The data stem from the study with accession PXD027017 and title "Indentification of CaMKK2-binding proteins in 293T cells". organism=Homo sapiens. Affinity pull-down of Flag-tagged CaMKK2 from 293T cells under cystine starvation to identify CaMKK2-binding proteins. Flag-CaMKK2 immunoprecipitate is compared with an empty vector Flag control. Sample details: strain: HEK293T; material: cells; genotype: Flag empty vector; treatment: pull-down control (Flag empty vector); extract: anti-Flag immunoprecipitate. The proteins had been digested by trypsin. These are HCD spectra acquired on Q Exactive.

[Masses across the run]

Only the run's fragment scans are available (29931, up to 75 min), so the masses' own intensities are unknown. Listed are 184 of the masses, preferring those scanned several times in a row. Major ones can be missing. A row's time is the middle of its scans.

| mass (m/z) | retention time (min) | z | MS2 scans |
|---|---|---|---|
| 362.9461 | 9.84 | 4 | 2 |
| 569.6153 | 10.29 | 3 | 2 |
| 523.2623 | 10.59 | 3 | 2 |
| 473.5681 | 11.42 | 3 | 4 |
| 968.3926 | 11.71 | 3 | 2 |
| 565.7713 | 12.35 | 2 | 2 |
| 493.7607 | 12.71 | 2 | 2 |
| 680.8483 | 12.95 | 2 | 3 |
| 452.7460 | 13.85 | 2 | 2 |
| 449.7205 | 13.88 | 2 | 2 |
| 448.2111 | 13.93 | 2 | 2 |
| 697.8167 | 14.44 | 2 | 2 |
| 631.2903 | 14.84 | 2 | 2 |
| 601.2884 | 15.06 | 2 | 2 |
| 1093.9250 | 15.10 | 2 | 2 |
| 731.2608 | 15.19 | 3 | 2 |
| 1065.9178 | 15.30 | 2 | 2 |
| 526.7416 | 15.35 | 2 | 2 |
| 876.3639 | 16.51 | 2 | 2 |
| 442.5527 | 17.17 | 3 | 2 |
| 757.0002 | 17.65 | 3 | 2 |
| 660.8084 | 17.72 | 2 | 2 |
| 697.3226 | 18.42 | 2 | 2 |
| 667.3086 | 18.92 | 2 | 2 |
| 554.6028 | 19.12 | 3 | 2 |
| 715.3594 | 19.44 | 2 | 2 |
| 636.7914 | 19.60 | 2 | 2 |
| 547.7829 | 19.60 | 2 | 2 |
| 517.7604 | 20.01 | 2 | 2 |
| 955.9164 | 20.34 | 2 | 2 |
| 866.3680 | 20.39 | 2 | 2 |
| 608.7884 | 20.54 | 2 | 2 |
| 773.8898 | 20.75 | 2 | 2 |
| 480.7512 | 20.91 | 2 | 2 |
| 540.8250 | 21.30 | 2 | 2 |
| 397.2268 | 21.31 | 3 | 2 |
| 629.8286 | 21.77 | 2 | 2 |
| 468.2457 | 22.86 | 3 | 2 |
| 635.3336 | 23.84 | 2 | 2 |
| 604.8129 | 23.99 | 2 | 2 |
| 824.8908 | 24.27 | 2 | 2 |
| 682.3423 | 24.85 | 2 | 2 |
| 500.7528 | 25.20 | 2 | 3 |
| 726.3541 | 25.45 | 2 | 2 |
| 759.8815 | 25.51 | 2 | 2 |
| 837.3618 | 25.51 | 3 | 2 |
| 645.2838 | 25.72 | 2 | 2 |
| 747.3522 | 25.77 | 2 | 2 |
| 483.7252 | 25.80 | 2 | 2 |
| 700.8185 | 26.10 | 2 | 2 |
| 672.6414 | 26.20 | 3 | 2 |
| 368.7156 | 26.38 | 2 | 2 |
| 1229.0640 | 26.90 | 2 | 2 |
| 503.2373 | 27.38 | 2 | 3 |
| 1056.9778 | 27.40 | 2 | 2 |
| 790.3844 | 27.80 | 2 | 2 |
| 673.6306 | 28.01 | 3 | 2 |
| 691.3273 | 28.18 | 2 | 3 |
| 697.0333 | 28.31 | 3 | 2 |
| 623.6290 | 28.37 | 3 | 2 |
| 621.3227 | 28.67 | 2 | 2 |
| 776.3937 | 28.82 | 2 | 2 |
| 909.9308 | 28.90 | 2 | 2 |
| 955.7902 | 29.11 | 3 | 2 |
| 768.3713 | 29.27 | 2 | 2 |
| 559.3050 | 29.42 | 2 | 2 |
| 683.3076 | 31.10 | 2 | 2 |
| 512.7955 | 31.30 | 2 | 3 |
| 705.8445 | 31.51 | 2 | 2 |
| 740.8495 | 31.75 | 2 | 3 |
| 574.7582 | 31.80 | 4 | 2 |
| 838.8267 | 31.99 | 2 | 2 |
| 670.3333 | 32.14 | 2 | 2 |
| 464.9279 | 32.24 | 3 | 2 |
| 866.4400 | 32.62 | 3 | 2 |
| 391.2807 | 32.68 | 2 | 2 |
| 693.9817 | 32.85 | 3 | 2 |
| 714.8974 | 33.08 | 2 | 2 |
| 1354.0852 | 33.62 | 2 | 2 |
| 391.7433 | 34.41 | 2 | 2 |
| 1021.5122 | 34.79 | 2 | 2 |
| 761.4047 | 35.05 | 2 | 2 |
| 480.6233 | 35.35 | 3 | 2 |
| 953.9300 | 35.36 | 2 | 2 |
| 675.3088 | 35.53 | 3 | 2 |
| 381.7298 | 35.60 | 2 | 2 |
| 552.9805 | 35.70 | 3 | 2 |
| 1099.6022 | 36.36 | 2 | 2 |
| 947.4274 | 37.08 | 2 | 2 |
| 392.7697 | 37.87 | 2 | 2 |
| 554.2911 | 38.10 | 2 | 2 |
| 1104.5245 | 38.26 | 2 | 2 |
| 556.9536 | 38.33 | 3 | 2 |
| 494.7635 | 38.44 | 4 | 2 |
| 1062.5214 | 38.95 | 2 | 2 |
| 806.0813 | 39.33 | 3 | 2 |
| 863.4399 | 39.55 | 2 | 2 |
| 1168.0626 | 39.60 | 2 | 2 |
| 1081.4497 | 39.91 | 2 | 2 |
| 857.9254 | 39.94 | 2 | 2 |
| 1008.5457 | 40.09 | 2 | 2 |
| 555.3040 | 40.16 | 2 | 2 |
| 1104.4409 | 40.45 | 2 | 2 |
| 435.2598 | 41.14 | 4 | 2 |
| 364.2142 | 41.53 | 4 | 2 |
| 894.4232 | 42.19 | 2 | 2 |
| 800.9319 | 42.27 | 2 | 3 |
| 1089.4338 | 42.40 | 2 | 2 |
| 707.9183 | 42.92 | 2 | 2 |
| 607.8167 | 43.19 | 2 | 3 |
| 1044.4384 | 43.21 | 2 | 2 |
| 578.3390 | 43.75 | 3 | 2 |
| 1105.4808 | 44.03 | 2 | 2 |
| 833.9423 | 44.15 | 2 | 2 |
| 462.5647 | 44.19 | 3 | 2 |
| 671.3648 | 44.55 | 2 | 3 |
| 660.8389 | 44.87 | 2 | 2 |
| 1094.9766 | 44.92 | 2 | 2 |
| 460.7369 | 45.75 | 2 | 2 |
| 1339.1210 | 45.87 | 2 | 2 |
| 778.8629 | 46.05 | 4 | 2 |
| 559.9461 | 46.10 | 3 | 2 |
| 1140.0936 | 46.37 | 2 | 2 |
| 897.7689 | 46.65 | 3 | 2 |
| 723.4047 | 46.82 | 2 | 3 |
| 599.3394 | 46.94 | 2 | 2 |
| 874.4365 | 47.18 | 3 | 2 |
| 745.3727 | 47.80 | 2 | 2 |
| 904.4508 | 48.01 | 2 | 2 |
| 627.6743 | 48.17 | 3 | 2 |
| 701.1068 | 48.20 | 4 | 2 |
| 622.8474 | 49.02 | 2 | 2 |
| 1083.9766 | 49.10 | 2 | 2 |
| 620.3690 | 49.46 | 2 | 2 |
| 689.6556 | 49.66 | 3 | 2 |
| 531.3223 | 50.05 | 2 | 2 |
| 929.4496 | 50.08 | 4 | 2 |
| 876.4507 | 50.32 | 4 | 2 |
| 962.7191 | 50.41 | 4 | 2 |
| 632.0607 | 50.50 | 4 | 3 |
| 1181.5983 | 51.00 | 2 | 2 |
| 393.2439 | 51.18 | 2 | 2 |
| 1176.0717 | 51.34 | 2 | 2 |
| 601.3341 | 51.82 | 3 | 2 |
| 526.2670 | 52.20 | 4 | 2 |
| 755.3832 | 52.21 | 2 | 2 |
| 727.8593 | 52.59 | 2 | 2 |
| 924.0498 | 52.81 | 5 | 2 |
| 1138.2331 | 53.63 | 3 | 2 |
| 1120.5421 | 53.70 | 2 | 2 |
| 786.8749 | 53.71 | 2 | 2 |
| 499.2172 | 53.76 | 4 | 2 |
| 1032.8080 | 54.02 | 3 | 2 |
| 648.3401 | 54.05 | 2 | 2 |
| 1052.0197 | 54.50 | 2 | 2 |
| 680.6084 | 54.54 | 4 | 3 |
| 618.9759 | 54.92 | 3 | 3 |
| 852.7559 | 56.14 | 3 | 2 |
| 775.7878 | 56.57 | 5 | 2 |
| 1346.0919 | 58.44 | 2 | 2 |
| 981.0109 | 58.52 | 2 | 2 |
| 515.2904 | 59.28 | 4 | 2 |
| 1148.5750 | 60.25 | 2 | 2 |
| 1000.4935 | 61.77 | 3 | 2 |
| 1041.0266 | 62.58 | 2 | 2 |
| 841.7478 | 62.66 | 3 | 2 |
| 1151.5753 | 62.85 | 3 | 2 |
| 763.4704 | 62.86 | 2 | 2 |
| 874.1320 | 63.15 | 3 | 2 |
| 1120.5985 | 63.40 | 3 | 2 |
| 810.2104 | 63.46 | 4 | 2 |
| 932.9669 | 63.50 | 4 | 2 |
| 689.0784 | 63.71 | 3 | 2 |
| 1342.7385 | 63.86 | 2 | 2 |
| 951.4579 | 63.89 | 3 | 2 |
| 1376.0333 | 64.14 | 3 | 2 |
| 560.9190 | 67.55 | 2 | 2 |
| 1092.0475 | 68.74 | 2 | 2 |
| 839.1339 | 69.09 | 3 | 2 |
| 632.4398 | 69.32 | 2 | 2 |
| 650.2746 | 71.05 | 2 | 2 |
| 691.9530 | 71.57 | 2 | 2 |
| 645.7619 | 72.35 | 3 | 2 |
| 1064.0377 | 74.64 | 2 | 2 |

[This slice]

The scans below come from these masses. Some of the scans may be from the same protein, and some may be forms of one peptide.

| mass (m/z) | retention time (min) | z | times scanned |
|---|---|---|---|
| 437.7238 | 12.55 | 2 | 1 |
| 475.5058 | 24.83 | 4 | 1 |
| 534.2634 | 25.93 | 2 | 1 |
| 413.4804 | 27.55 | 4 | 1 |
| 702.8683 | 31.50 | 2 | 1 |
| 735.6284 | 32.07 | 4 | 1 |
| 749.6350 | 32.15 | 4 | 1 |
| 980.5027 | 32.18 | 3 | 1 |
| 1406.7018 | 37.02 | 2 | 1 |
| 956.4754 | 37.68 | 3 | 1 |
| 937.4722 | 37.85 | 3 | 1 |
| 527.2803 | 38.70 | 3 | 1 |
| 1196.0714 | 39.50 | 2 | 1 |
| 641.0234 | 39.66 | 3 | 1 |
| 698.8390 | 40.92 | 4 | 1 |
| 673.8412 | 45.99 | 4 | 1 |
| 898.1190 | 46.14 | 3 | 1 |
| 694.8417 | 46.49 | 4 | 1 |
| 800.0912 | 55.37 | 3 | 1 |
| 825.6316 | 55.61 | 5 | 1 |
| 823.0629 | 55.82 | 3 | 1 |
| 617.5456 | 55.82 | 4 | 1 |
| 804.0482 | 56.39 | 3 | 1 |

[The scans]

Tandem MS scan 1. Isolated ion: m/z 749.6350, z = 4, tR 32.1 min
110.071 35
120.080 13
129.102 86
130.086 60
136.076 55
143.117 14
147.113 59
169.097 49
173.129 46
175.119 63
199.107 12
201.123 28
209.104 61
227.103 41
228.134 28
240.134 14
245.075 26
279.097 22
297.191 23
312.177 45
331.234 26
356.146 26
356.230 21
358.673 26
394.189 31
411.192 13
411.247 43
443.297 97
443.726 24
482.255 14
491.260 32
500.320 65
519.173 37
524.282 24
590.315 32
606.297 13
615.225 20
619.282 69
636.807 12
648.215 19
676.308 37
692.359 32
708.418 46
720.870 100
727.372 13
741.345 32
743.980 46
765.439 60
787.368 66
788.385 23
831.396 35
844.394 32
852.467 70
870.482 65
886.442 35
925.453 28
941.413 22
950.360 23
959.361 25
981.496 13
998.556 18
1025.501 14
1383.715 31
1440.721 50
Putative IDs:
#1 HAPSPEPAVQGTGVAGVPEESGD[Carbamidomethyl]AAAIPAKK | 20%
#2 HAPSPEPAVQGTGVAGVPEESGDAAAIPAK[Carbamidomethyl]K | 15%
Protein: Uracil-DNA glycosylase (UNG, P13051), if the peptide is right
Peak identities (top candidate):
110.071 imm(H)
129.102 y(1)-H2O
130.086 y(1)-NH3
147.113 y(1)
209.104 b(2)
228.134 int(GVA)
297.191 int(PAK)
356.146 int(PEE)
358.673 b(7)(2+)
394.189 b(8)(2+)
443.297 y(4)
443.726 b(9)(2+)
606.297 b(13)-H2O(2+)
619.282 b(6)
720.870 y(14)(2+)
787.368 b(8)
886.442 b(9)
998.556 y(10)
1440.721 y(14)

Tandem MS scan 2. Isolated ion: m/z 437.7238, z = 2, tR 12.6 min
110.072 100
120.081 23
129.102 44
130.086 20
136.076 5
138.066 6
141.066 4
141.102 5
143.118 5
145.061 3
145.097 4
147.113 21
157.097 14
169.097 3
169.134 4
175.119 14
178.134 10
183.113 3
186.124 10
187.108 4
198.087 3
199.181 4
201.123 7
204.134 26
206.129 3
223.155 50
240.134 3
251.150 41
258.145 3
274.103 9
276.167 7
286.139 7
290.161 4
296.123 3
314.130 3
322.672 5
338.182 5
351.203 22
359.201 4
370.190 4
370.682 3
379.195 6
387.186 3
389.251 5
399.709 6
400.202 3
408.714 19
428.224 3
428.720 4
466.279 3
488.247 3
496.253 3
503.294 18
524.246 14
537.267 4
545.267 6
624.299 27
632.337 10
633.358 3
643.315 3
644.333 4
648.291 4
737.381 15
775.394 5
Putative IDs:
#1 HLSGEFGK | 99%
Protein: Uracil-DNA glycosylase (UNG, P13051)
Peak identities:
110.072 imm(H)
120.081 imm(F)
129.102 y(1)-H2O
130.086 y(1)-NH3
145.061 int(SG)
147.113 y(1)
183.113 int(LS-H2O)
186.124 y(2)-H2O
187.108 y(2)-NH3
201.123 int(LS)
204.134 y(2)
223.155 a(2)
240.134 int(LSG-H2O)
251.150 b(2)
258.145 int(LSG)
274.103 int(SGE)
338.182 b(3)
351.203 y(3)
387.186 int(LSGE)
428.720 parent-H2O(2+)
496.253 a(5)
524.246 b(5)
537.267 y(5)
624.299 y(6)
737.381 y(7)

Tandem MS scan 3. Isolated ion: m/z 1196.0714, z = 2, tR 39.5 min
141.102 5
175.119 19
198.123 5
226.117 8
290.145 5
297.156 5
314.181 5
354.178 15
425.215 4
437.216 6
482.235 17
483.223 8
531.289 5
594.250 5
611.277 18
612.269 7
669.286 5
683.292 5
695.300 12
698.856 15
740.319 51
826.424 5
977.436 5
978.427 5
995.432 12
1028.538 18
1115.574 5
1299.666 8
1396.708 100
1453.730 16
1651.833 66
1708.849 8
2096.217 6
Putative IDs:
#1 [Carbamidomethyl]-APAGQEEPGTPPSSPLSAEQLDR | 75%
Protein: Uracil-DNA glycosylase (UNG, P13051), if the peptide is right
Peak identities:
175.119 y(1)
198.123 a(2)
226.117 b(2)
290.145 y(2)
297.156 b(3)
354.178 b(4)
482.235 b(5)
483.223 int(PAGQE)
531.289 y(4)
594.250 b(6)-NH3
611.277 b(6)
698.856 y(13)(2+)
740.319 b(7)
826.424 y(16)(2+)
977.436 b(10)-H2O
978.427 b(10)-NH3
995.432 b(10)
1028.538 y(9)
1115.574 y(10)
1299.666 y(12)
1396.708 y(13)
1651.833 y(16)

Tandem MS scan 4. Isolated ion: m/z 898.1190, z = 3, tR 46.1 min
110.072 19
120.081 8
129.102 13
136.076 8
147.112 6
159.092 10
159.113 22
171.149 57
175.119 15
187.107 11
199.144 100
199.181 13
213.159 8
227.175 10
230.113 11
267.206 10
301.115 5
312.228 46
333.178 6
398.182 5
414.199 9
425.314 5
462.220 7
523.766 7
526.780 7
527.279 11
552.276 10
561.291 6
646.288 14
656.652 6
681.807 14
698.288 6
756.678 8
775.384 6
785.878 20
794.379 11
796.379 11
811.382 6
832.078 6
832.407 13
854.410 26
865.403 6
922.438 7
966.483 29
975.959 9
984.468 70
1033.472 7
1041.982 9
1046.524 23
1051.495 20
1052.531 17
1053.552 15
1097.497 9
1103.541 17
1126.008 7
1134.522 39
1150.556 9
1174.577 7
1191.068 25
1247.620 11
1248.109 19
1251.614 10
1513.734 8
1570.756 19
Putative IDs:
#1 VVILGQDPYHGPNQAHGLC[Carbamidomethyl]FSVQR | 99%
Protein: Uracil-DNA glycosylase (UNG, P13051)
Peak identities:
110.072 imm(H)
120.081 imm(F)
136.076 imm(Y)
159.113 int(SV-CO)
171.149 a(2)
175.119 y(1)
187.107 int(SV)
199.144 b(2)
199.181 int(IL-CO)
213.159 int(VI)
227.175 int(IL)
301.115 int(GQD)
312.228 b(3)
398.182 int(PYH)
414.199 int(LGQD)
425.314 b(4)
552.276 y(9)(2+)
785.878 y(14)(2+)
794.379 y(21)(3+)
796.379 y(6)
832.078 y(22)(3+)
832.407 y(22)(3+) iso1
854.410 y(15)(2+)
966.483 y(8)
975.959 y(17)-NH3(2+)
984.468 y(17)(2+)
1033.472 y(18)-NH3(2+)
1041.982 y(18)(2+)
1097.497 y(19)-NH3(2+)
1103.541 y(9)
1126.008 y(20)-NH3(2+)
1134.522 y(20)(2+)
1174.577 y(10)
1191.068 y(21)(2+)
1513.734 y(13)
1570.756 y(14)

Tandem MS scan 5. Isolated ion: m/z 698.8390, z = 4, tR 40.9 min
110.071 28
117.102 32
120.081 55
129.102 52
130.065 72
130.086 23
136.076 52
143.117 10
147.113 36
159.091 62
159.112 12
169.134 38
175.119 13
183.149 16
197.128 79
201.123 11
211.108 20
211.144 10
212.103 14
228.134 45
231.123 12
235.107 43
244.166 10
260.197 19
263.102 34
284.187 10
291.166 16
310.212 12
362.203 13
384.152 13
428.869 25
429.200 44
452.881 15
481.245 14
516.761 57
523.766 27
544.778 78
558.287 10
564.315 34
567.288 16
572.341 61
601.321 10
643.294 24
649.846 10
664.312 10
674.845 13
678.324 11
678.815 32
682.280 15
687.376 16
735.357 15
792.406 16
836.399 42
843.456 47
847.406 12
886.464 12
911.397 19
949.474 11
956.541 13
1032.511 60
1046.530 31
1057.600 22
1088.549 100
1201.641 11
Putative IDs:
#1 KHYTVYPPPHQVFTWTQM[Oxidation]C[Carbamidomethyl]DIK | 90%
Protein: Uracil-DNA glycosylase (UNG, P13051)
Peak identities:
110.071 imm(H)
120.081 imm(F)
129.102 y(1)-H2O
130.086 y(1)-NH3
136.076 imm(Y)
147.113 y(1)
159.091 imm(W)
260.197 y(2)
674.845 b(11)(2+)
792.406 b(6)
911.397 y(7)

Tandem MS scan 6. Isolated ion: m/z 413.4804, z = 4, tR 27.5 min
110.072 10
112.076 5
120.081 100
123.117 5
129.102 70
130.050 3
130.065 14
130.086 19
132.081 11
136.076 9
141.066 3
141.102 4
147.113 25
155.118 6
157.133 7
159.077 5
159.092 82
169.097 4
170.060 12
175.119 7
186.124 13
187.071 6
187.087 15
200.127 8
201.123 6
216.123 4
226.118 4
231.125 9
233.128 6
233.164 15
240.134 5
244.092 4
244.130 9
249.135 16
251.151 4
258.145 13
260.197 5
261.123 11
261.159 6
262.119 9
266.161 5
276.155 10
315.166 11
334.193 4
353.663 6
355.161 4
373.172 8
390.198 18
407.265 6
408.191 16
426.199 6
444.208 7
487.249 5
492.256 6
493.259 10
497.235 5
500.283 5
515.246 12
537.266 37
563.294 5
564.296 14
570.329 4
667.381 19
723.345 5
Putative IDs:
#1 KHLSGEFGKPYFIK | 99%
Protein: Uracil-DNA glycosylase (UNG, P13051)
Peak identities:
110.072 imm(H)
120.081 imm(F)
129.102 y(1)-H2O
130.086 y(1)-NH3
136.076 imm(Y)
147.113 y(1)
240.134 int(LSG-H2O)
249.135 b(2)-NH3
258.145 int(LSG)
260.197 y(2)
266.161 b(2)
334.193 y(5)(2+)
407.265 y(3)
408.191 int(PYF)
500.283 y(8)(2+)
570.329 y(4)
667.381 y(5)
Likely co-fragmented peptide: KDAEAWFNEK (3+), giving b(2) 244.130, y(2) 276.155, b(3) 315.166, y(3) 390.198, b(4) 444.208, b(5) 515.246, y(4) 537.266, y(5) 723.345

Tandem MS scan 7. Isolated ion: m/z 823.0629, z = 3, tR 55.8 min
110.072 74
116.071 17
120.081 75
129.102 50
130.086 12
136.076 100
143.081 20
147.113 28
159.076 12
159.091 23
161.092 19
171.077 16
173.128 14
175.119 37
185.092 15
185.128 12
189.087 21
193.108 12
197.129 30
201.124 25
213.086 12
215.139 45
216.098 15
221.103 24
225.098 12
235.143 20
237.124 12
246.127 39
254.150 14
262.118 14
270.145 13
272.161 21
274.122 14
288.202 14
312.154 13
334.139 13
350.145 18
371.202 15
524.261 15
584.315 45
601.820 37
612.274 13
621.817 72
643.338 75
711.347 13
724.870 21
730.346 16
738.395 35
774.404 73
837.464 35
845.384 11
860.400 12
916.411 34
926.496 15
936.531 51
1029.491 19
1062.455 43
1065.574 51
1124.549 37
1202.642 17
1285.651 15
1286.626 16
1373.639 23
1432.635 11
Putative IDs:
#1 ELSTD[Carbamidomethyl]IEDFVHPGHGDLSGWAK | 10%
#2 ELSTDIEDFVH[Carbamidomethyl]PGHGDLSGWAK | 10%
#3 ELSTDIE[Carbamidomethyl]DFVHPGHGDLSGWAK | 10%
Protein: Uracil-DNA glycosylase (UNG, P13051), if the peptide is right
Peak identities (top candidate):
110.072 imm(H)
120.081 imm(F)
129.102 y(1)-H2O
130.086 y(1)-NH3
147.113 y(1)
159.091 imm(W)
201.124 y(2)-NH3
215.139 a(2)
312.154 b(3)-H2O
845.384 b(7)
1124.549 y(11)

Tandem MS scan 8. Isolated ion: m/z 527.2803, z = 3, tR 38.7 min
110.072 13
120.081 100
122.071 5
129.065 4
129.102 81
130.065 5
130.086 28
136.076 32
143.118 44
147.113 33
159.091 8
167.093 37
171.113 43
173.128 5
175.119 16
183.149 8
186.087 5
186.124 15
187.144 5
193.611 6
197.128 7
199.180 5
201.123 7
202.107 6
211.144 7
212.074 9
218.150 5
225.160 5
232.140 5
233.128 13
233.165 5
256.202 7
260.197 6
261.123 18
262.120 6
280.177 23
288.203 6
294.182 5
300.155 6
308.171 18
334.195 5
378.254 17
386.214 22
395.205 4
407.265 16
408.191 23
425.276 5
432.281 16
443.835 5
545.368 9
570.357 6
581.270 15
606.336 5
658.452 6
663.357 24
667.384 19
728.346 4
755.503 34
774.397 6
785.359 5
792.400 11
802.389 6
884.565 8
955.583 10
Putative IDs:
#1 H[Carbamidomethyl]LSGEFGKPYFIK | 45%
#2 [Carbamidomethyl]-HLSGEFGKPYFIK | 25%
Protein: Uracil-DNA glycosylase (UNG, P13051), if the peptide is right
Peak identities (top candidate):
110.072 imm(H)
120.081 imm(F)
129.102 y(1)-H2O
130.086 y(1)-NH3
136.076 imm(Y)
147.113 y(1)
167.093 a(1)
260.197 y(2)
280.177 a(2)
308.171 b(2)
334.195 y(5)(2+)
395.205 b(3)
407.265 y(3)
408.191 int(PYF)
581.270 b(5)
667.384 y(5)
728.346 b(6)
785.359 b(7)

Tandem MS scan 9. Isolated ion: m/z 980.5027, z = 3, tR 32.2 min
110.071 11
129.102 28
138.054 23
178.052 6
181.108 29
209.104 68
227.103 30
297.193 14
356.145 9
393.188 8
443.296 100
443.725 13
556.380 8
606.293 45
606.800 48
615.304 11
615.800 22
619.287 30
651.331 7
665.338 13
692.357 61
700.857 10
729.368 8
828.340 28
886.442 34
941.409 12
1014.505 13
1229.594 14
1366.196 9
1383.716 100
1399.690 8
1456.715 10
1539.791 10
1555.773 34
Putative IDs:
#1 HAPSPEPAVQGTGVAGVPEESGDAAAIPAKK isolated at M+1 | 90%
Protein: Uracil-DNA glycosylase (UNG, P13051)
Peak identities:
110.071 imm(H)
129.102 y(1)-H2O
181.108 a(2)
209.104 b(2)
227.103 int(PE)
297.193 int(PAK)
356.145 int(PEE)
393.188 b(4)
443.296 y(4)
443.725 b(9)(2+)
556.380 y(5)
606.293 b(13)-H2O(2+)
606.800 b(13)-H2O(2+) iso1
615.304 b(13)(2+)
615.800 b(13)(2+) iso1
619.287 b(6)
692.357 y(14)(2+)
886.442 b(9)
1014.505 b(10)
1229.594 b(13)
1383.716 y(14)
1399.690 b(15)
1456.715 b(16)
1539.791 y(16)
1555.773 b(17)

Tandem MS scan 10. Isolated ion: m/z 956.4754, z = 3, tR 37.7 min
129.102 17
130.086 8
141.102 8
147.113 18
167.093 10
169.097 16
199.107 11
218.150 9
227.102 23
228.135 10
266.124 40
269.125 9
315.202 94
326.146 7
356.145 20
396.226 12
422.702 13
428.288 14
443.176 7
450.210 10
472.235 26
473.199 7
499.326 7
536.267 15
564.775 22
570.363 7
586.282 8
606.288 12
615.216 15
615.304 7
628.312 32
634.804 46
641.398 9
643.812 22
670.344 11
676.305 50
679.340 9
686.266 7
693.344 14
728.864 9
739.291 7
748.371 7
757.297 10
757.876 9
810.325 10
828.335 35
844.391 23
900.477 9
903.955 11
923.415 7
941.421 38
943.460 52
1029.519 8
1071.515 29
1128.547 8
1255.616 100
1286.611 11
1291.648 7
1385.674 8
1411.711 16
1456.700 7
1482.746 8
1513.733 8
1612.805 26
Putative IDs:
#1 H[Carbamidomethyl]APSPEPAVQGTGVAGVPEESGDAAAIPAK | 65%
#2 [Carbamidomethyl]-HAPSPEPAVQGTGVAGVPEESGDAAAIPAK | 5%
Protein: Uracil-DNA glycosylase (UNG, P13051), if the peptide is right
Peak identities (top candidate):
129.102 y(1)-H2O
130.086 y(1)-NH3
141.102 int(AP-CO)
147.113 y(1)
167.093 a(1)
169.097 int(AP)
199.107 int(PE-CO)
218.150 y(2)
227.102 int(PE)
228.135 int(VQ)
266.124 b(2)
315.202 y(3)
356.145 int(PEE)
396.226 int(PAVQ)
422.702 b(8)(2+)
428.288 y(4)
443.176 int(PEES)
450.210 b(4)
472.235 b(9)(2+)
499.326 y(5)
536.267 b(10)(2+)
564.775 b(11)(2+)
570.363 y(6)
606.288 b(12)-H2O(2+)
615.304 b(12)(2+)
628.312 y(13)(2+)
634.804 b(13)-H2O(2+)
641.398 y(7)
643.812 b(13)(2+)
676.305 b(6)
693.344 b(14)(2+)
728.864 b(15)(2+)
748.371 b(16)-H2O(2+)
844.391 b(8)
900.477 y(10)
943.460 b(9)
1029.519 y(11)
1071.515 b(10)
1128.547 b(11)
1255.616 y(13)
1286.611 b(13)
1385.674 b(14)
1411.711 y(15)
1456.700 b(15)
1482.746 y(16)
1513.733 b(16)
1612.805 b(17)

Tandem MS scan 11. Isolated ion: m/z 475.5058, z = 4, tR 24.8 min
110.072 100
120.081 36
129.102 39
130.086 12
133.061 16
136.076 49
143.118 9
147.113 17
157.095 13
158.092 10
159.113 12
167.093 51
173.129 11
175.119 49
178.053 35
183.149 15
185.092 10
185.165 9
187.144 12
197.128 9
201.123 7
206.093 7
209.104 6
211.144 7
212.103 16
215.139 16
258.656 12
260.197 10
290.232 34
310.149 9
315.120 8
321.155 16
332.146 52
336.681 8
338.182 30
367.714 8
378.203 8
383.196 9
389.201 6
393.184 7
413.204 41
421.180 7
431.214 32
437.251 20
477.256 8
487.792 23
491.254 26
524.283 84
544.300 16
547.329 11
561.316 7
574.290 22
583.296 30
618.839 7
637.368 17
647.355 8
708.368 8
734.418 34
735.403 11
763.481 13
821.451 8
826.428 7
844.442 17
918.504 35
Putative IDs:
#1 HH[Carbamidomethyl]VLQTAHPSPLSVYR | 35%
#2 H[Carbamidomethyl]HVLQTAHPSPLSVYR | 30%
#3 [Carbamidomethyl]-HHVLQTAHPSPLSVYR | 5%
Protein: Uracil-DNA glycosylase (UNG, P13051), if the peptide is right
Peak identities (top candidate):
110.072 imm(H)
136.076 imm(Y)
157.095 int(PS-CO)
158.092 y(1)-NH3
173.129 int(LS-CO)
175.119 y(1)
183.149 int(PL-CO)
185.092 int(PS)
201.123 int(LS)
209.104 int(AH)
211.144 int(PL)
310.149 int(TAH)
321.155 y(2)-NH3
332.146 b(2)
336.681 b(5)(2+)
338.182 y(2)
367.714 y(6)(2+)
378.203 b(6)-H2O(2+)
389.201 b(10)(3+)
413.204 b(3)-H2O
431.214 b(3)
437.251 y(3)
491.254 b(8)(2+)
524.283 y(4)
544.300 b(4)
574.290 b(10)-H2O(2+)
583.296 b(10)(2+)
637.368 y(5)
734.418 y(6)
821.451 y(7)
826.428 b(7)-H2O
844.442 b(7)
918.504 y(8)

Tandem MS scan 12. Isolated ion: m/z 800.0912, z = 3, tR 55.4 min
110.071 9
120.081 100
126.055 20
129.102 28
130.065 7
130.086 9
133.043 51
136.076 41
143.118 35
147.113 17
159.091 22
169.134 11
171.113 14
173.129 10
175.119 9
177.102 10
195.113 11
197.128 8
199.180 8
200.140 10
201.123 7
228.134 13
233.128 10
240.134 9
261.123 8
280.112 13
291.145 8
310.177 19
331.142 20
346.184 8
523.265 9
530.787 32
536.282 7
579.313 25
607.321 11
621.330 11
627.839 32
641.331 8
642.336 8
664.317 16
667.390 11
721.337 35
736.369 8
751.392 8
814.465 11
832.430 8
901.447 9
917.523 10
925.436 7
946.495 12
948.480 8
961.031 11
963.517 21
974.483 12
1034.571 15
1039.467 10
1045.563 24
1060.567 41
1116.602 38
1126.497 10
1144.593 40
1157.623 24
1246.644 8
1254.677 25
Putative IDs:
#1 GLC[Carbamidomethyl]FSVQRPVPPPPSLENIYK | 99%
Protein: Uracil-DNA glycosylase (UNG, P13051)
Peak identities:
120.081 imm(F)
129.102 y(1)-H2O
130.086 y(1)-NH3
133.043 imm(C(cam))
136.076 imm(Y)
143.118 a(2)
147.113 y(1)
169.134 int(PV-CO)
171.113 b(2)
173.129 int(SL-CO)
195.113 int(PP)
197.128 int(PV)
200.140 int(VQ-CO)
201.123 int(SL)
228.134 int(VQ)
310.177 y(2)
331.142 b(3)
523.265 b(9)(2+)
530.787 y(9)(2+)
579.313 y(10)(2+)
621.330 b(11)(2+)
627.839 y(11)(2+)
664.317 b(6)
917.523 y(16)(2+)
946.495 y(8)-NH3
948.480 b(8)
961.031 y(17)(2+)
963.517 y(8)
1034.571 y(18)(2+)
1060.567 y(9)
1116.602 a(10)
1144.593 b(10)
1157.623 y(10)
1254.677 y(11)

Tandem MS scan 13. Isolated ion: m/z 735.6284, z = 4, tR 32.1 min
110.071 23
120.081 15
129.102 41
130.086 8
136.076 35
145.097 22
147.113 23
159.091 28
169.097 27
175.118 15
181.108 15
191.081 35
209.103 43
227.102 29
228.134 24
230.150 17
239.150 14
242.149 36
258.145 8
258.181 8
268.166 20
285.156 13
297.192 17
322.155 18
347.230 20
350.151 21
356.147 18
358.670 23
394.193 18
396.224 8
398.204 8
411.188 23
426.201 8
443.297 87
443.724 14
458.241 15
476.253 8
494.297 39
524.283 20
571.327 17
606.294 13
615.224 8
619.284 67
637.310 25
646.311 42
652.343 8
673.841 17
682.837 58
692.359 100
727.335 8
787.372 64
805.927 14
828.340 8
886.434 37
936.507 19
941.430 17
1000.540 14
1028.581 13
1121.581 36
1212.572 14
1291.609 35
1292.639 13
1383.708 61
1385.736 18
Putative IDs:
#1 HAPSPEPAVQGTGVAGVPEESGDAAAIPAKK isolated at M+1 | 85%
Protein: Uracil-DNA glycosylase (UNG, P13051)
Peak identities:
110.071 imm(H)
129.102 y(1)-H2O
130.086 y(1)-NH3
147.113 y(1)
169.097 int(AP)
181.108 a(2)
209.103 b(2)
227.102 int(PE)
228.134 int(VQ)
258.145 int(TGV)
258.181 y(2)-NH3
268.166 int(PAV)
285.156 int(VQG)
297.192 int(PAK)
356.147 int(PEE)
358.670 b(7)(2+)
394.193 b(8)(2+)
396.224 int(PAVQ)
411.188 int(PSPE)
443.297 y(4)
443.724 b(9)(2+)
606.294 b(13)-H2O(2+)
615.224 int(PEESGD)
619.284 b(6)
692.359 y(14)(2+)
787.372 b(8)
805.927 y(17)(2+)
886.434 b(9)
1028.581 y(11)
1212.572 b(13)-NH3
1383.708 y(14)

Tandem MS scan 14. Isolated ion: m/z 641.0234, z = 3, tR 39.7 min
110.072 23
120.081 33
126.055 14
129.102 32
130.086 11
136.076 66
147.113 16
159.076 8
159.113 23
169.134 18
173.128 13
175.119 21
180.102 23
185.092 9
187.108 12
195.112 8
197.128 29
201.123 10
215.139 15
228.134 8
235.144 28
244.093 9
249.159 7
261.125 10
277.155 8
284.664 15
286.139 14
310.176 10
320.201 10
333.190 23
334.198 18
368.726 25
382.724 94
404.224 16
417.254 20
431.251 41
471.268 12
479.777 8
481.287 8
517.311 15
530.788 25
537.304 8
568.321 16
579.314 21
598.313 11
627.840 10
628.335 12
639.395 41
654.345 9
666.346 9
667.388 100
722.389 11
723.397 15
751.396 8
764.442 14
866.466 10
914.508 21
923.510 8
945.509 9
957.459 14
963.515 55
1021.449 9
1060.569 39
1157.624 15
Compared with scan 12, the neutral mass is about 477.20 Da lighter. Recurring here: that scan's y(1), y(2), y(8), y(9), y(9)(2+), y(10), y(10)(2+) and y(11)(2+). Moved by the same mass, divided by the ion's charge: that scan's b(6) to 187.108 (b(2) here), b(8) to 471.268 (b(4) here), b(9)(2+) to 284.664 (b(5)(2+) here), b(10) to 667.388 (b(6) here), b(11)(2+) to 382.724 (b(7)(2+) here).
Putative IDs:
#1 SVQRPVPPPPSLENIYK | 99%
Protein: Uracil-DNA glycosylase (UNG, P13051)
Peak identities:
129.102 y(1)-H2O
130.086 y(1)-NH3
136.076 imm(Y)
147.113 y(1)
159.113 a(2)
169.134 int(PV-CO)
173.128 int(SL-CO)
185.092 int(PS)
187.108 b(2)
195.112 int(PP)
197.128 int(PV)
201.123 int(SL)
228.134 int(VQ)
244.093 int(EN)
249.159 int(IY-CO)
277.155 int(IY)
284.664 b(5)(2+)
310.176 y(2)
334.198 b(6)(2+)
382.724 b(7)(2+)
431.251 b(8)(2+)
471.268 b(4)
479.777 b(9)(2+)
481.287 int(VQRP)
530.788 y(9)(2+)
537.304 y(4)
568.321 b(5)
579.314 y(10)(2+)
627.840 y(11)(2+)
639.395 a(6)
654.345 int(PSLENI)
666.346 y(5)
667.388 b(6)
764.442 b(7)
866.466 y(7)
945.509 y(8)-H2O
963.515 y(8)
1060.569 y(9)
1157.624 y(10)

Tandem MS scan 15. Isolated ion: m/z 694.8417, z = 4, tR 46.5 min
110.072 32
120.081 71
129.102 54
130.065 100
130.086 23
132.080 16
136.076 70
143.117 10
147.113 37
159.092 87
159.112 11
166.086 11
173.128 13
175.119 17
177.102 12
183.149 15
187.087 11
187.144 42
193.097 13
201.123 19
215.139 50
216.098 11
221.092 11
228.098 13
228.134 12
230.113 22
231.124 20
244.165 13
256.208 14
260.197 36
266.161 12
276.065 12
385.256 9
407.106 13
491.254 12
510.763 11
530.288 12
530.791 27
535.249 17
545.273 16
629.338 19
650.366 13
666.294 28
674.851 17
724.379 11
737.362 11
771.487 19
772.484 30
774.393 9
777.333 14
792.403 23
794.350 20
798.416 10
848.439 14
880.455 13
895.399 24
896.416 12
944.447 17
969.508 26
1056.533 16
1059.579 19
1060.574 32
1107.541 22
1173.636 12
Against scan 5, this peptide measures about 15.99 Da lighter. Shared peaks include that scan's b(6), b(11)(2+), y(1) and y(2). Moved by the same mass: that scan's y(7) to 895.399.
Putative IDs:
#1 KHYTVYPPPHQVFTWTQMC[Carbamidomethyl]DIK | 99%
Protein: Uracil-DNA glycosylase (UNG, P13051)
Peak identities:
110.072 imm(H)
120.081 imm(F)
129.102 y(1)-H2O
130.086 y(1)-NH3
136.076 imm(Y)
147.113 y(1)
159.092 imm(W)
173.128 int(TV-CO)
201.123 int(TV)
228.134 int(QV)
230.113 int(TQ)
260.197 y(2)
266.161 b(2)
276.065 int(C[Carbamidomethyl]D)
407.106 int(MC[Carbamidomethyl]D)
535.249 y(4)
629.338 b(5)
666.294 y(5)
674.851 b(11)(2+)
724.379 b(12)(2+)
774.393 b(6)-H2O
777.333 y(6)-NH3
792.403 b(6)
794.350 y(6)
848.439 b(14)(2+)
895.399 y(7)
944.447 y(15)(2+)

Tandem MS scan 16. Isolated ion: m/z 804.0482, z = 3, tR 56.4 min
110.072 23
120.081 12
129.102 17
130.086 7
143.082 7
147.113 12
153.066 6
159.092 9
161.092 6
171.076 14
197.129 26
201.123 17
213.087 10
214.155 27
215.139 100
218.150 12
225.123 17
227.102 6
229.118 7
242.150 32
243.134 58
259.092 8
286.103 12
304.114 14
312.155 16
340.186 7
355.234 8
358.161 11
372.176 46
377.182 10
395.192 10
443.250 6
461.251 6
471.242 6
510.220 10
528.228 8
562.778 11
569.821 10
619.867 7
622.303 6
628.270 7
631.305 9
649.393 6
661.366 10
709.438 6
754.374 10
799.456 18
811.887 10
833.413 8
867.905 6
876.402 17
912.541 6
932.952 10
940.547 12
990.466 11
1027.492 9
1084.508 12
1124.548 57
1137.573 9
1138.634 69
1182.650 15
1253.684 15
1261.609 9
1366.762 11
Putative IDs:
#1 ELSTDIEDFVHPGHGDLSGWAK | 99%
Protein: Uracil-DNA glycosylase (UNG, P13051)
Peak identities:
110.072 imm(H)
120.081 imm(F)
129.102 y(1)-H2O
130.086 y(1)-NH3
147.113 y(1)
159.092 imm(W)
201.123 y(2)-NH3
215.139 a(2)
218.150 y(2)
225.123 b(2)-H2O
229.118 int(DI)
243.134 b(2)
286.103 int(STD-H2O)
304.114 int(STD)
312.155 b(3)-H2O
358.161 int(DIE)
461.251 y(4)
528.228 b(5)-H2O
562.778 y(11)(2+)
622.303 y(12)-H2O(2+)
631.305 y(12)(2+)
661.366 y(6)
754.374 y(14)(2+)
811.887 y(15)(2+)
833.413 y(8)
876.402 y(16)(2+)
932.952 y(17)(2+)
990.466 y(18)(2+)
1027.492 y(10)
1084.508 y(20)(2+)
1124.548 y(11)
1261.609 y(12)
Likely co-fragmented peptide: IEEVPELPLVVEDK (2+), giving b(3) 372.176, b(4) 471.242, y(7) 799.456, y(8) 912.541, y(10) 1138.634

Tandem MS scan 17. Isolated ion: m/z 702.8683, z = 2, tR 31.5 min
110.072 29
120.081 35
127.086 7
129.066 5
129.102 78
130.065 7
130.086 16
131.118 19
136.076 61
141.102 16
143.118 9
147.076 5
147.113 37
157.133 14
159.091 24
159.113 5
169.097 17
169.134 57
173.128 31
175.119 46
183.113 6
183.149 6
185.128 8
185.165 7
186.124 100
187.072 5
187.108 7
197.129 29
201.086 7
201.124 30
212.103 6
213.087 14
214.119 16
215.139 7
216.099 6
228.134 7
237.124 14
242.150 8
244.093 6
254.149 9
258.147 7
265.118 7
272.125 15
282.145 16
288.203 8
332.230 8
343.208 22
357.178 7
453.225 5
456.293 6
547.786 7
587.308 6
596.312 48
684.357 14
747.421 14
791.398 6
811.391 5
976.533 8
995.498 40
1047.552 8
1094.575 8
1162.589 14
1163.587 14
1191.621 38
Putative IDs:
#1 NVPVGFGESWK[Carbamidomethyl]K | 85%
Protein: Uracil-DNA glycosylase (UNG, P13051)
Peak identities:
120.081 imm(F)
129.102 y(1)-H2O
130.086 y(1)-NH3
147.113 y(1)
159.091 imm(W)
186.124 a(2)
214.119 b(2)
254.149 int(PVG)
332.230 y(2)
547.786 y(9)(2+)
587.308 y(10)-H2O(2+)
596.312 y(10)(2+)
995.498 y(8)
1094.575 y(9)
1191.621 y(10)

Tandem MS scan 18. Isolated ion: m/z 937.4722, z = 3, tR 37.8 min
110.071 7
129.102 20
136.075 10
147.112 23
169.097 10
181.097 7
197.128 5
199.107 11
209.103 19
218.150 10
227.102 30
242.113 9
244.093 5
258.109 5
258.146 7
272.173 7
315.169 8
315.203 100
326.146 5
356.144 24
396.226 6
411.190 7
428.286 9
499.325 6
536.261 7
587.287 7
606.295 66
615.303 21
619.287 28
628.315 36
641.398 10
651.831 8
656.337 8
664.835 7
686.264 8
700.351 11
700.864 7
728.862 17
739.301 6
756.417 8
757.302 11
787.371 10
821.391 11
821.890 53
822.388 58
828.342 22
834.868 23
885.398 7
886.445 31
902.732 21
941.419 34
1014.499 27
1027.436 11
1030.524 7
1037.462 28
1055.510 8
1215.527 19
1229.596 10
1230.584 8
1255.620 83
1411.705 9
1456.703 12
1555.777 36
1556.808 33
Putative IDs:
#1 HAPSPEPAVQGTGVAGVPEESGDAAAIPAK | 99%
Protein: Uracil-DNA glycosylase (UNG, P13051)
Peak identities:
110.071 imm(H)
129.102 y(1)-H2O
147.112 y(1)
169.097 int(AP)
197.128 int(VP)
199.107 int(PE-CO)
209.103 b(2)
218.150 y(2)
227.102 int(PE)
244.093 int(GDA)
258.109 int(DAA)
258.146 int(TGV)
315.203 y(3)
356.144 int(PEE)
396.226 int(PAVQ)
411.190 int(PSPE)
428.286 y(4)
499.325 y(5)
536.261 b(11)(2+)
606.295 b(13)-H2O(2+)
615.303 b(13)(2+)
619.287 b(6)
628.315 y(13)(2+)
641.398 y(7)
664.835 b(14)(2+)
700.351 b(15)(2+)
728.862 b(16)(2+)
756.417 y(8)
787.371 b(8)
886.445 b(9)
1014.499 b(10)
1229.596 b(13)
1255.620 y(13)
1411.705 y(15)
1456.703 b(16)
1555.777 b(17)

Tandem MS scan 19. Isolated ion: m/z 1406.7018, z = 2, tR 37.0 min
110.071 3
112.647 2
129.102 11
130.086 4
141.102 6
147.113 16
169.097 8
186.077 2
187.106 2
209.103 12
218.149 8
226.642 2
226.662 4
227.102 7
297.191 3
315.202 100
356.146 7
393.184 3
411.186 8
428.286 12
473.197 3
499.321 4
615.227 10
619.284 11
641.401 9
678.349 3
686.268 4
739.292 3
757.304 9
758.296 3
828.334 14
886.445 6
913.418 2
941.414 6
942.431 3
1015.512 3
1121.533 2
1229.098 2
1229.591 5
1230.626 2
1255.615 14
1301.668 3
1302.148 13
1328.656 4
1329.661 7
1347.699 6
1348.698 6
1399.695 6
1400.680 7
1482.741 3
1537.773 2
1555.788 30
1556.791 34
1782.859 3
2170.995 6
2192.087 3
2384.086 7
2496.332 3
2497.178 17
Putative IDs:
#1 HAPSPEPAVQGTGVAGVPEESGDAAAIPAK isolated at M+2 | 75%
#2 HAPSPEPAVQ[Deamidated]GTGVAGVPEESGDAAAIPAK isolated at M+1 | 15%
Protein: Uracil-DNA glycosylase (UNG, P13051)
Peak identities (top candidate):
110.071 imm(H)
129.102 y(1)-H2O
130.086 y(1)-NH3
141.102 int(AP-CO)
147.113 y(1)
169.097 int(AP)
209.103 b(2)
218.149 y(2)
227.102 int(PE)
297.191 y(3)-H2O
315.202 y(3)
356.146 int(PEE)
393.184 b(4)
411.186 int(PSPE)
428.286 y(4)
499.321 y(5)
615.227 int(PEESGD)
619.284 b(6)
641.401 y(7)
886.445 b(9)
1229.591 b(13)
1255.615 y(13)
1328.656 b(14)
1329.661 b(14) iso1
1399.695 b(15)
1482.741 y(16)
1537.773 b(17)-H2O
1555.788 b(17)
1556.791 b(17) iso1

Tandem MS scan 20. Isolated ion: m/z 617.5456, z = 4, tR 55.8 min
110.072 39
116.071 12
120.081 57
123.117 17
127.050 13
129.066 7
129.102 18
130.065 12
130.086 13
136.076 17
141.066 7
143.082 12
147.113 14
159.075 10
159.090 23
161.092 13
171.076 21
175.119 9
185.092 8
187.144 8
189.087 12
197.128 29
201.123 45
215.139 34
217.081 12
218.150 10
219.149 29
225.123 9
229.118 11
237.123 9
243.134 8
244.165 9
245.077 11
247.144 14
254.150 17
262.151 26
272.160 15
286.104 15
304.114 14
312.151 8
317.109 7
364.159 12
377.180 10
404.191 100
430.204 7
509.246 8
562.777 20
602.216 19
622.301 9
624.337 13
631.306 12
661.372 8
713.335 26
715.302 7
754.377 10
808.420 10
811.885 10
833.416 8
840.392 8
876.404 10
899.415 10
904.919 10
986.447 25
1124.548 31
Putative IDs:
#1 ELSTDIE[Carbamidomethyl]DFVHPGHGDLSGWAK | 30%
#2 ELSTDIED[Carbamidomethyl]FVHPGHGDLSGWAK | 20%
#3 ELSTD[Carbamidomethyl]IEDFVHPGHGDLSGWAK | 20%
Protein: Uracil-DNA glycosylase (UNG, P13051), if the peptide is right
Peak identities (top candidate):
110.072 imm(H)
120.081 imm(F)
129.102 y(1)-H2O
130.086 y(1)-NH3
147.113 y(1)
159.090 imm(W)
201.123 y(2)-NH3
215.139 a(2)
218.150 y(2)
225.123 b(2)-H2O
243.134 b(2)
286.104 int(STD-H2O)
304.114 int(STD)
562.777 y(11)(2+)
622.301 y(12)-H2O(2+)
631.306 y(12)(2+)
661.372 y(6)
713.335 y(19)(3+)
754.377 y(14)(2+)
811.885 y(15)(2+)
833.416 y(8)
904.919 y(16)(2+)
1124.548 y(11)

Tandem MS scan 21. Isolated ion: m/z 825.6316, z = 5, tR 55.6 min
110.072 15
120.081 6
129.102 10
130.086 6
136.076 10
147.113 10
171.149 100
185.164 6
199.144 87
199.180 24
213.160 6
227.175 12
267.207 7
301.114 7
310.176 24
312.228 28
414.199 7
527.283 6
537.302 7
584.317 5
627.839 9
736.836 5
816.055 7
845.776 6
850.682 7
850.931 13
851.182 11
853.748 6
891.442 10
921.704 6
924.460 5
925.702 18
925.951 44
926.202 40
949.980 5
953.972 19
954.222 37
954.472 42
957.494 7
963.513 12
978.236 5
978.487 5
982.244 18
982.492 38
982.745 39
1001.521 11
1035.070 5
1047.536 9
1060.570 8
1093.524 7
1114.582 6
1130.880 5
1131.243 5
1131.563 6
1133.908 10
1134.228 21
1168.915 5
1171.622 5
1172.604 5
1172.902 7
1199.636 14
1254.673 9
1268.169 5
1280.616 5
Against scan 4, this peptide measures about 1431.79 Da heavier. The peaks in common include scan 4's b(2) and b(3). Shifted by that mass, divided by the ion's charge: scan 4's y(9)(2+) to 1268.169 (y(22)(2+) here).
Putative IDs:
#1 VVILGQDPYHGPNQAHGLC[Carbamidomethyl]FSVQRPVPPPPSLENIYK | 90%
Protein: Uracil-DNA glycosylase (UNG, P13051)
Peak identities:
110.072 imm(H)
120.081 imm(F)
129.102 y(1)-H2O
130.086 y(1)-NH3
136.076 imm(Y)
147.113 y(1)
171.149 a(2)
185.164 int(VI-CO)
199.144 b(2)
199.180 int(IL-CO)
213.160 int(VI)
227.175 int(IL)
301.114 int(GQD)
310.176 y(2)
312.228 b(3)
414.199 int(LGQD)
537.302 y(4)
627.839 y(11)(2+)
845.776 y(22)(3+)
924.460 b(25)(3+)
957.494 b(26)(3+)
963.513 y(8)
1001.521 y(27)(3+)
1060.570 y(9)
1093.524 b(20)-H2O(2+)
1114.582 y(19)(2+)
1133.908 y(30)(3+)
1199.636 y(21)(2+)
1254.673 y(11)
1268.169 y(22)(2+)

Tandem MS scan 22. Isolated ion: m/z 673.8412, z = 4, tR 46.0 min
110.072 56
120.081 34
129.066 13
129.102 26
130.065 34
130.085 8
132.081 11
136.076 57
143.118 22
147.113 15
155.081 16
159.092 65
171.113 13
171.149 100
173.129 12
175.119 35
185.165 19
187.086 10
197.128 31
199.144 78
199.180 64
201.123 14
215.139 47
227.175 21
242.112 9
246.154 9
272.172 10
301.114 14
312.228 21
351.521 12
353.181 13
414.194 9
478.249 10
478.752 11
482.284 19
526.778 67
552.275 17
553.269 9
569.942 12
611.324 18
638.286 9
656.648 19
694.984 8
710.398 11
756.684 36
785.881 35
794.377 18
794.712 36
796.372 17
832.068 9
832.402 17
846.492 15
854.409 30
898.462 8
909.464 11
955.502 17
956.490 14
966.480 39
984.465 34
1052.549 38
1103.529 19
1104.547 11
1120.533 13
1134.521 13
Same neutral mass as scan 4, in a different charge state and at about the same time. The peaks in common include that scan's y(9), y(9)(2+), y(14)(2+), y(15)(2+), y(17)(2+), y(20)(2+), y(21)(3+) and y(22)(3+).
Putative IDs:
#1 VVILGQDPYHGPNQAHGLC[Carbamidomethyl]FSVQR | 99%
Protein: Uracil-DNA glycosylase (UNG, P13051)
Peak identities:
110.072 imm(H)
120.081 imm(F)
136.076 imm(Y)
143.118 int(LG-CO)
155.081 int(GP)
171.113 int(LG)
171.149 a(2)
175.119 y(1)
199.144 b(2)
199.180 int(IL-CO)
227.175 int(IL)
301.114 int(GQD)
312.228 b(3)
552.275 y(9)(2+)
569.942 y(15)(3+)
656.648 y(17)(3+)
694.984 y(18)(3+)
756.684 y(20)(3+)
785.881 y(14)(2+)
794.377 y(21)(3+)
794.712 y(21)(3+) iso1
796.372 y(6)
832.068 y(22)(3+)
832.402 y(22)(3+) iso1
854.409 y(15)(2+)
909.464 y(7)
966.480 y(8)
984.465 y(17)(2+)
1103.529 y(9)
1134.521 y(20)(2+)

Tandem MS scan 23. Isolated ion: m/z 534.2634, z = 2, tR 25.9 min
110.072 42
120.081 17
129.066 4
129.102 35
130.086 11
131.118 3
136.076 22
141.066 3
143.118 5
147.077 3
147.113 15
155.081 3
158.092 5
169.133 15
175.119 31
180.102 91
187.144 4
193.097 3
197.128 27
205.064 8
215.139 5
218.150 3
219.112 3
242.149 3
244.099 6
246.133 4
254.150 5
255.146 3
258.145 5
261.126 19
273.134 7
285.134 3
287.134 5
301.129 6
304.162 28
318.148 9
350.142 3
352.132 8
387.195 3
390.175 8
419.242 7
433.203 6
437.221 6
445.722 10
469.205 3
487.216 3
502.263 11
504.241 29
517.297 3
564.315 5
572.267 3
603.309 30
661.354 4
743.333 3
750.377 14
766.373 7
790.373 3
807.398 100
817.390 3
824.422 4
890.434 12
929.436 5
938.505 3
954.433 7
Putative IDs:
#1 LM[Oxidation]GFVAEER | 99%
Protein: Uracil-DNA glycosylase (UNG, P13051)
Peak identities:
120.081 imm(F)
158.092 y(1)-NH3
175.119 y(1)
197.128 b(2)-CH4SO
205.064 int(M[Oxidation]G)
254.150 b(3)-CH4SO
261.126 b(2)
287.134 y(2)-NH3
304.162 y(2)
318.148 b(3)
352.132 int(M[Oxidation]GF)
433.203 y(3)
469.205 y(8)-NH3(2+)
487.216 y(4)-NH3
502.263 parent-CH4SO(2+)
504.241 y(4)
603.309 y(5)
750.377 y(6)
790.373 y(7)-NH3
807.398 y(7)
890.434 y(8)-CH4SO
954.433 y(8)

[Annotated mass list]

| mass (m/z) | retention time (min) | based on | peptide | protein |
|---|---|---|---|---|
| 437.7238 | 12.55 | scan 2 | HLSGEFGK | UNG |
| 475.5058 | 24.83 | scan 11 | HH[Carbamidomethyl]VLQTAHPSPLSVYR (only a guess) | UNG, if the peptide is right |
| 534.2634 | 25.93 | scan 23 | LM[Oxidation]GFVAEER | UNG |
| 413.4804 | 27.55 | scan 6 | KHLSGEFGKPYFIK | UNG |
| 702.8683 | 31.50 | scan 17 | NVPVGFGESWK[Carbamidomethyl]K | UNG |
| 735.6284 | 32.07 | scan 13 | HAPSPEPAVQGTGVAGVPEESGDAAAIPAKK isolated at M+1 | UNG |
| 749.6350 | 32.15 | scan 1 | HAPSPEPAVQGTGVAGVPEESGD[Carbamidomethyl]AAAIPAKK (only a guess) | UNG, if the peptide is right |
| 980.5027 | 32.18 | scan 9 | HAPSPEPAVQGTGVAGVPEESGDAAAIPAKK isolated at M+1 | UNG |
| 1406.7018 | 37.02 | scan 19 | HAPSPEPAVQGTGVAGVPEESGDAAAIPAK isolated at M+2 (uncertain) | UNG |
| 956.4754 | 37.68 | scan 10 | H[Carbamidomethyl]APSPEPAVQGTGVAGVPEESGDAAAIPAK (uncertain) | UNG, if the peptide is right |
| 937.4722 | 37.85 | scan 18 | HAPSPEPAVQGTGVAGVPEESGDAAAIPAK | UNG |
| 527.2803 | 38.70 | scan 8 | H[Carbamidomethyl]LSGEFGKPYFIK (only a guess) | UNG, if the peptide is right |
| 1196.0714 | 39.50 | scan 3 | [Carbamidomethyl]-APAGQEEPGTPPSSPLSAEQLDR (uncertain) | UNG, if the peptide is right |
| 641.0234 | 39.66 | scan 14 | SVQRPVPPPPSLENIYK | UNG |
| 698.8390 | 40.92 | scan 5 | KHYTVYPPPHQVFTWTQM[Oxidation]C[Carbamidomethyl]DIK | UNG |
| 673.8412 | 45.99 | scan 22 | VVILGQDPYHGPNQAHGLC[Carbamidomethyl]FSVQR | UNG |
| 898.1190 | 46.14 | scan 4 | VVILGQDPYHGPNQAHGLC[Carbamidomethyl]FSVQR | UNG |
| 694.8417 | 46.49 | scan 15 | KHYTVYPPPHQVFTWTQMC[Carbamidomethyl]DIK | UNG |
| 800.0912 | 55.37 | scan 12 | GLC[Carbamidomethyl]FSVQRPVPPPPSLENIYK | UNG |
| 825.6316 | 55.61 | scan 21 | VVILGQDPYHGPNQAHGLC[Carbamidomethyl]FSVQRPVPPPPSLENIYK | UNG |
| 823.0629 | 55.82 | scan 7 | ELSTD[Carbamidomethyl]IEDFVHPGHGDLSGWAK (only a guess) | UNG, if the peptide is right |
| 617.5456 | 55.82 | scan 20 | ELSTDIE[Carbamidomethyl]DFVHPGHGDLSGWAK (only a guess) | UNG, if the peptide is right |
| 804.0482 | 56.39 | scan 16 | ELSTDIEDFVHPGHGDLSGWAK | UNG |

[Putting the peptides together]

- Scans 2, 4, 5, 6, 9, 12, 13, 14, 15, 16, 17, 18, 19, 21, 22 and 23: 12 peptides of Uracil-DNA glycosylase (UNG, P13051). These scans cover residues 20-50, 89-144 and 148-206 of its 313 residues. Scans 1, 3, 7, 8, 10, 11 and 20 may belong here too.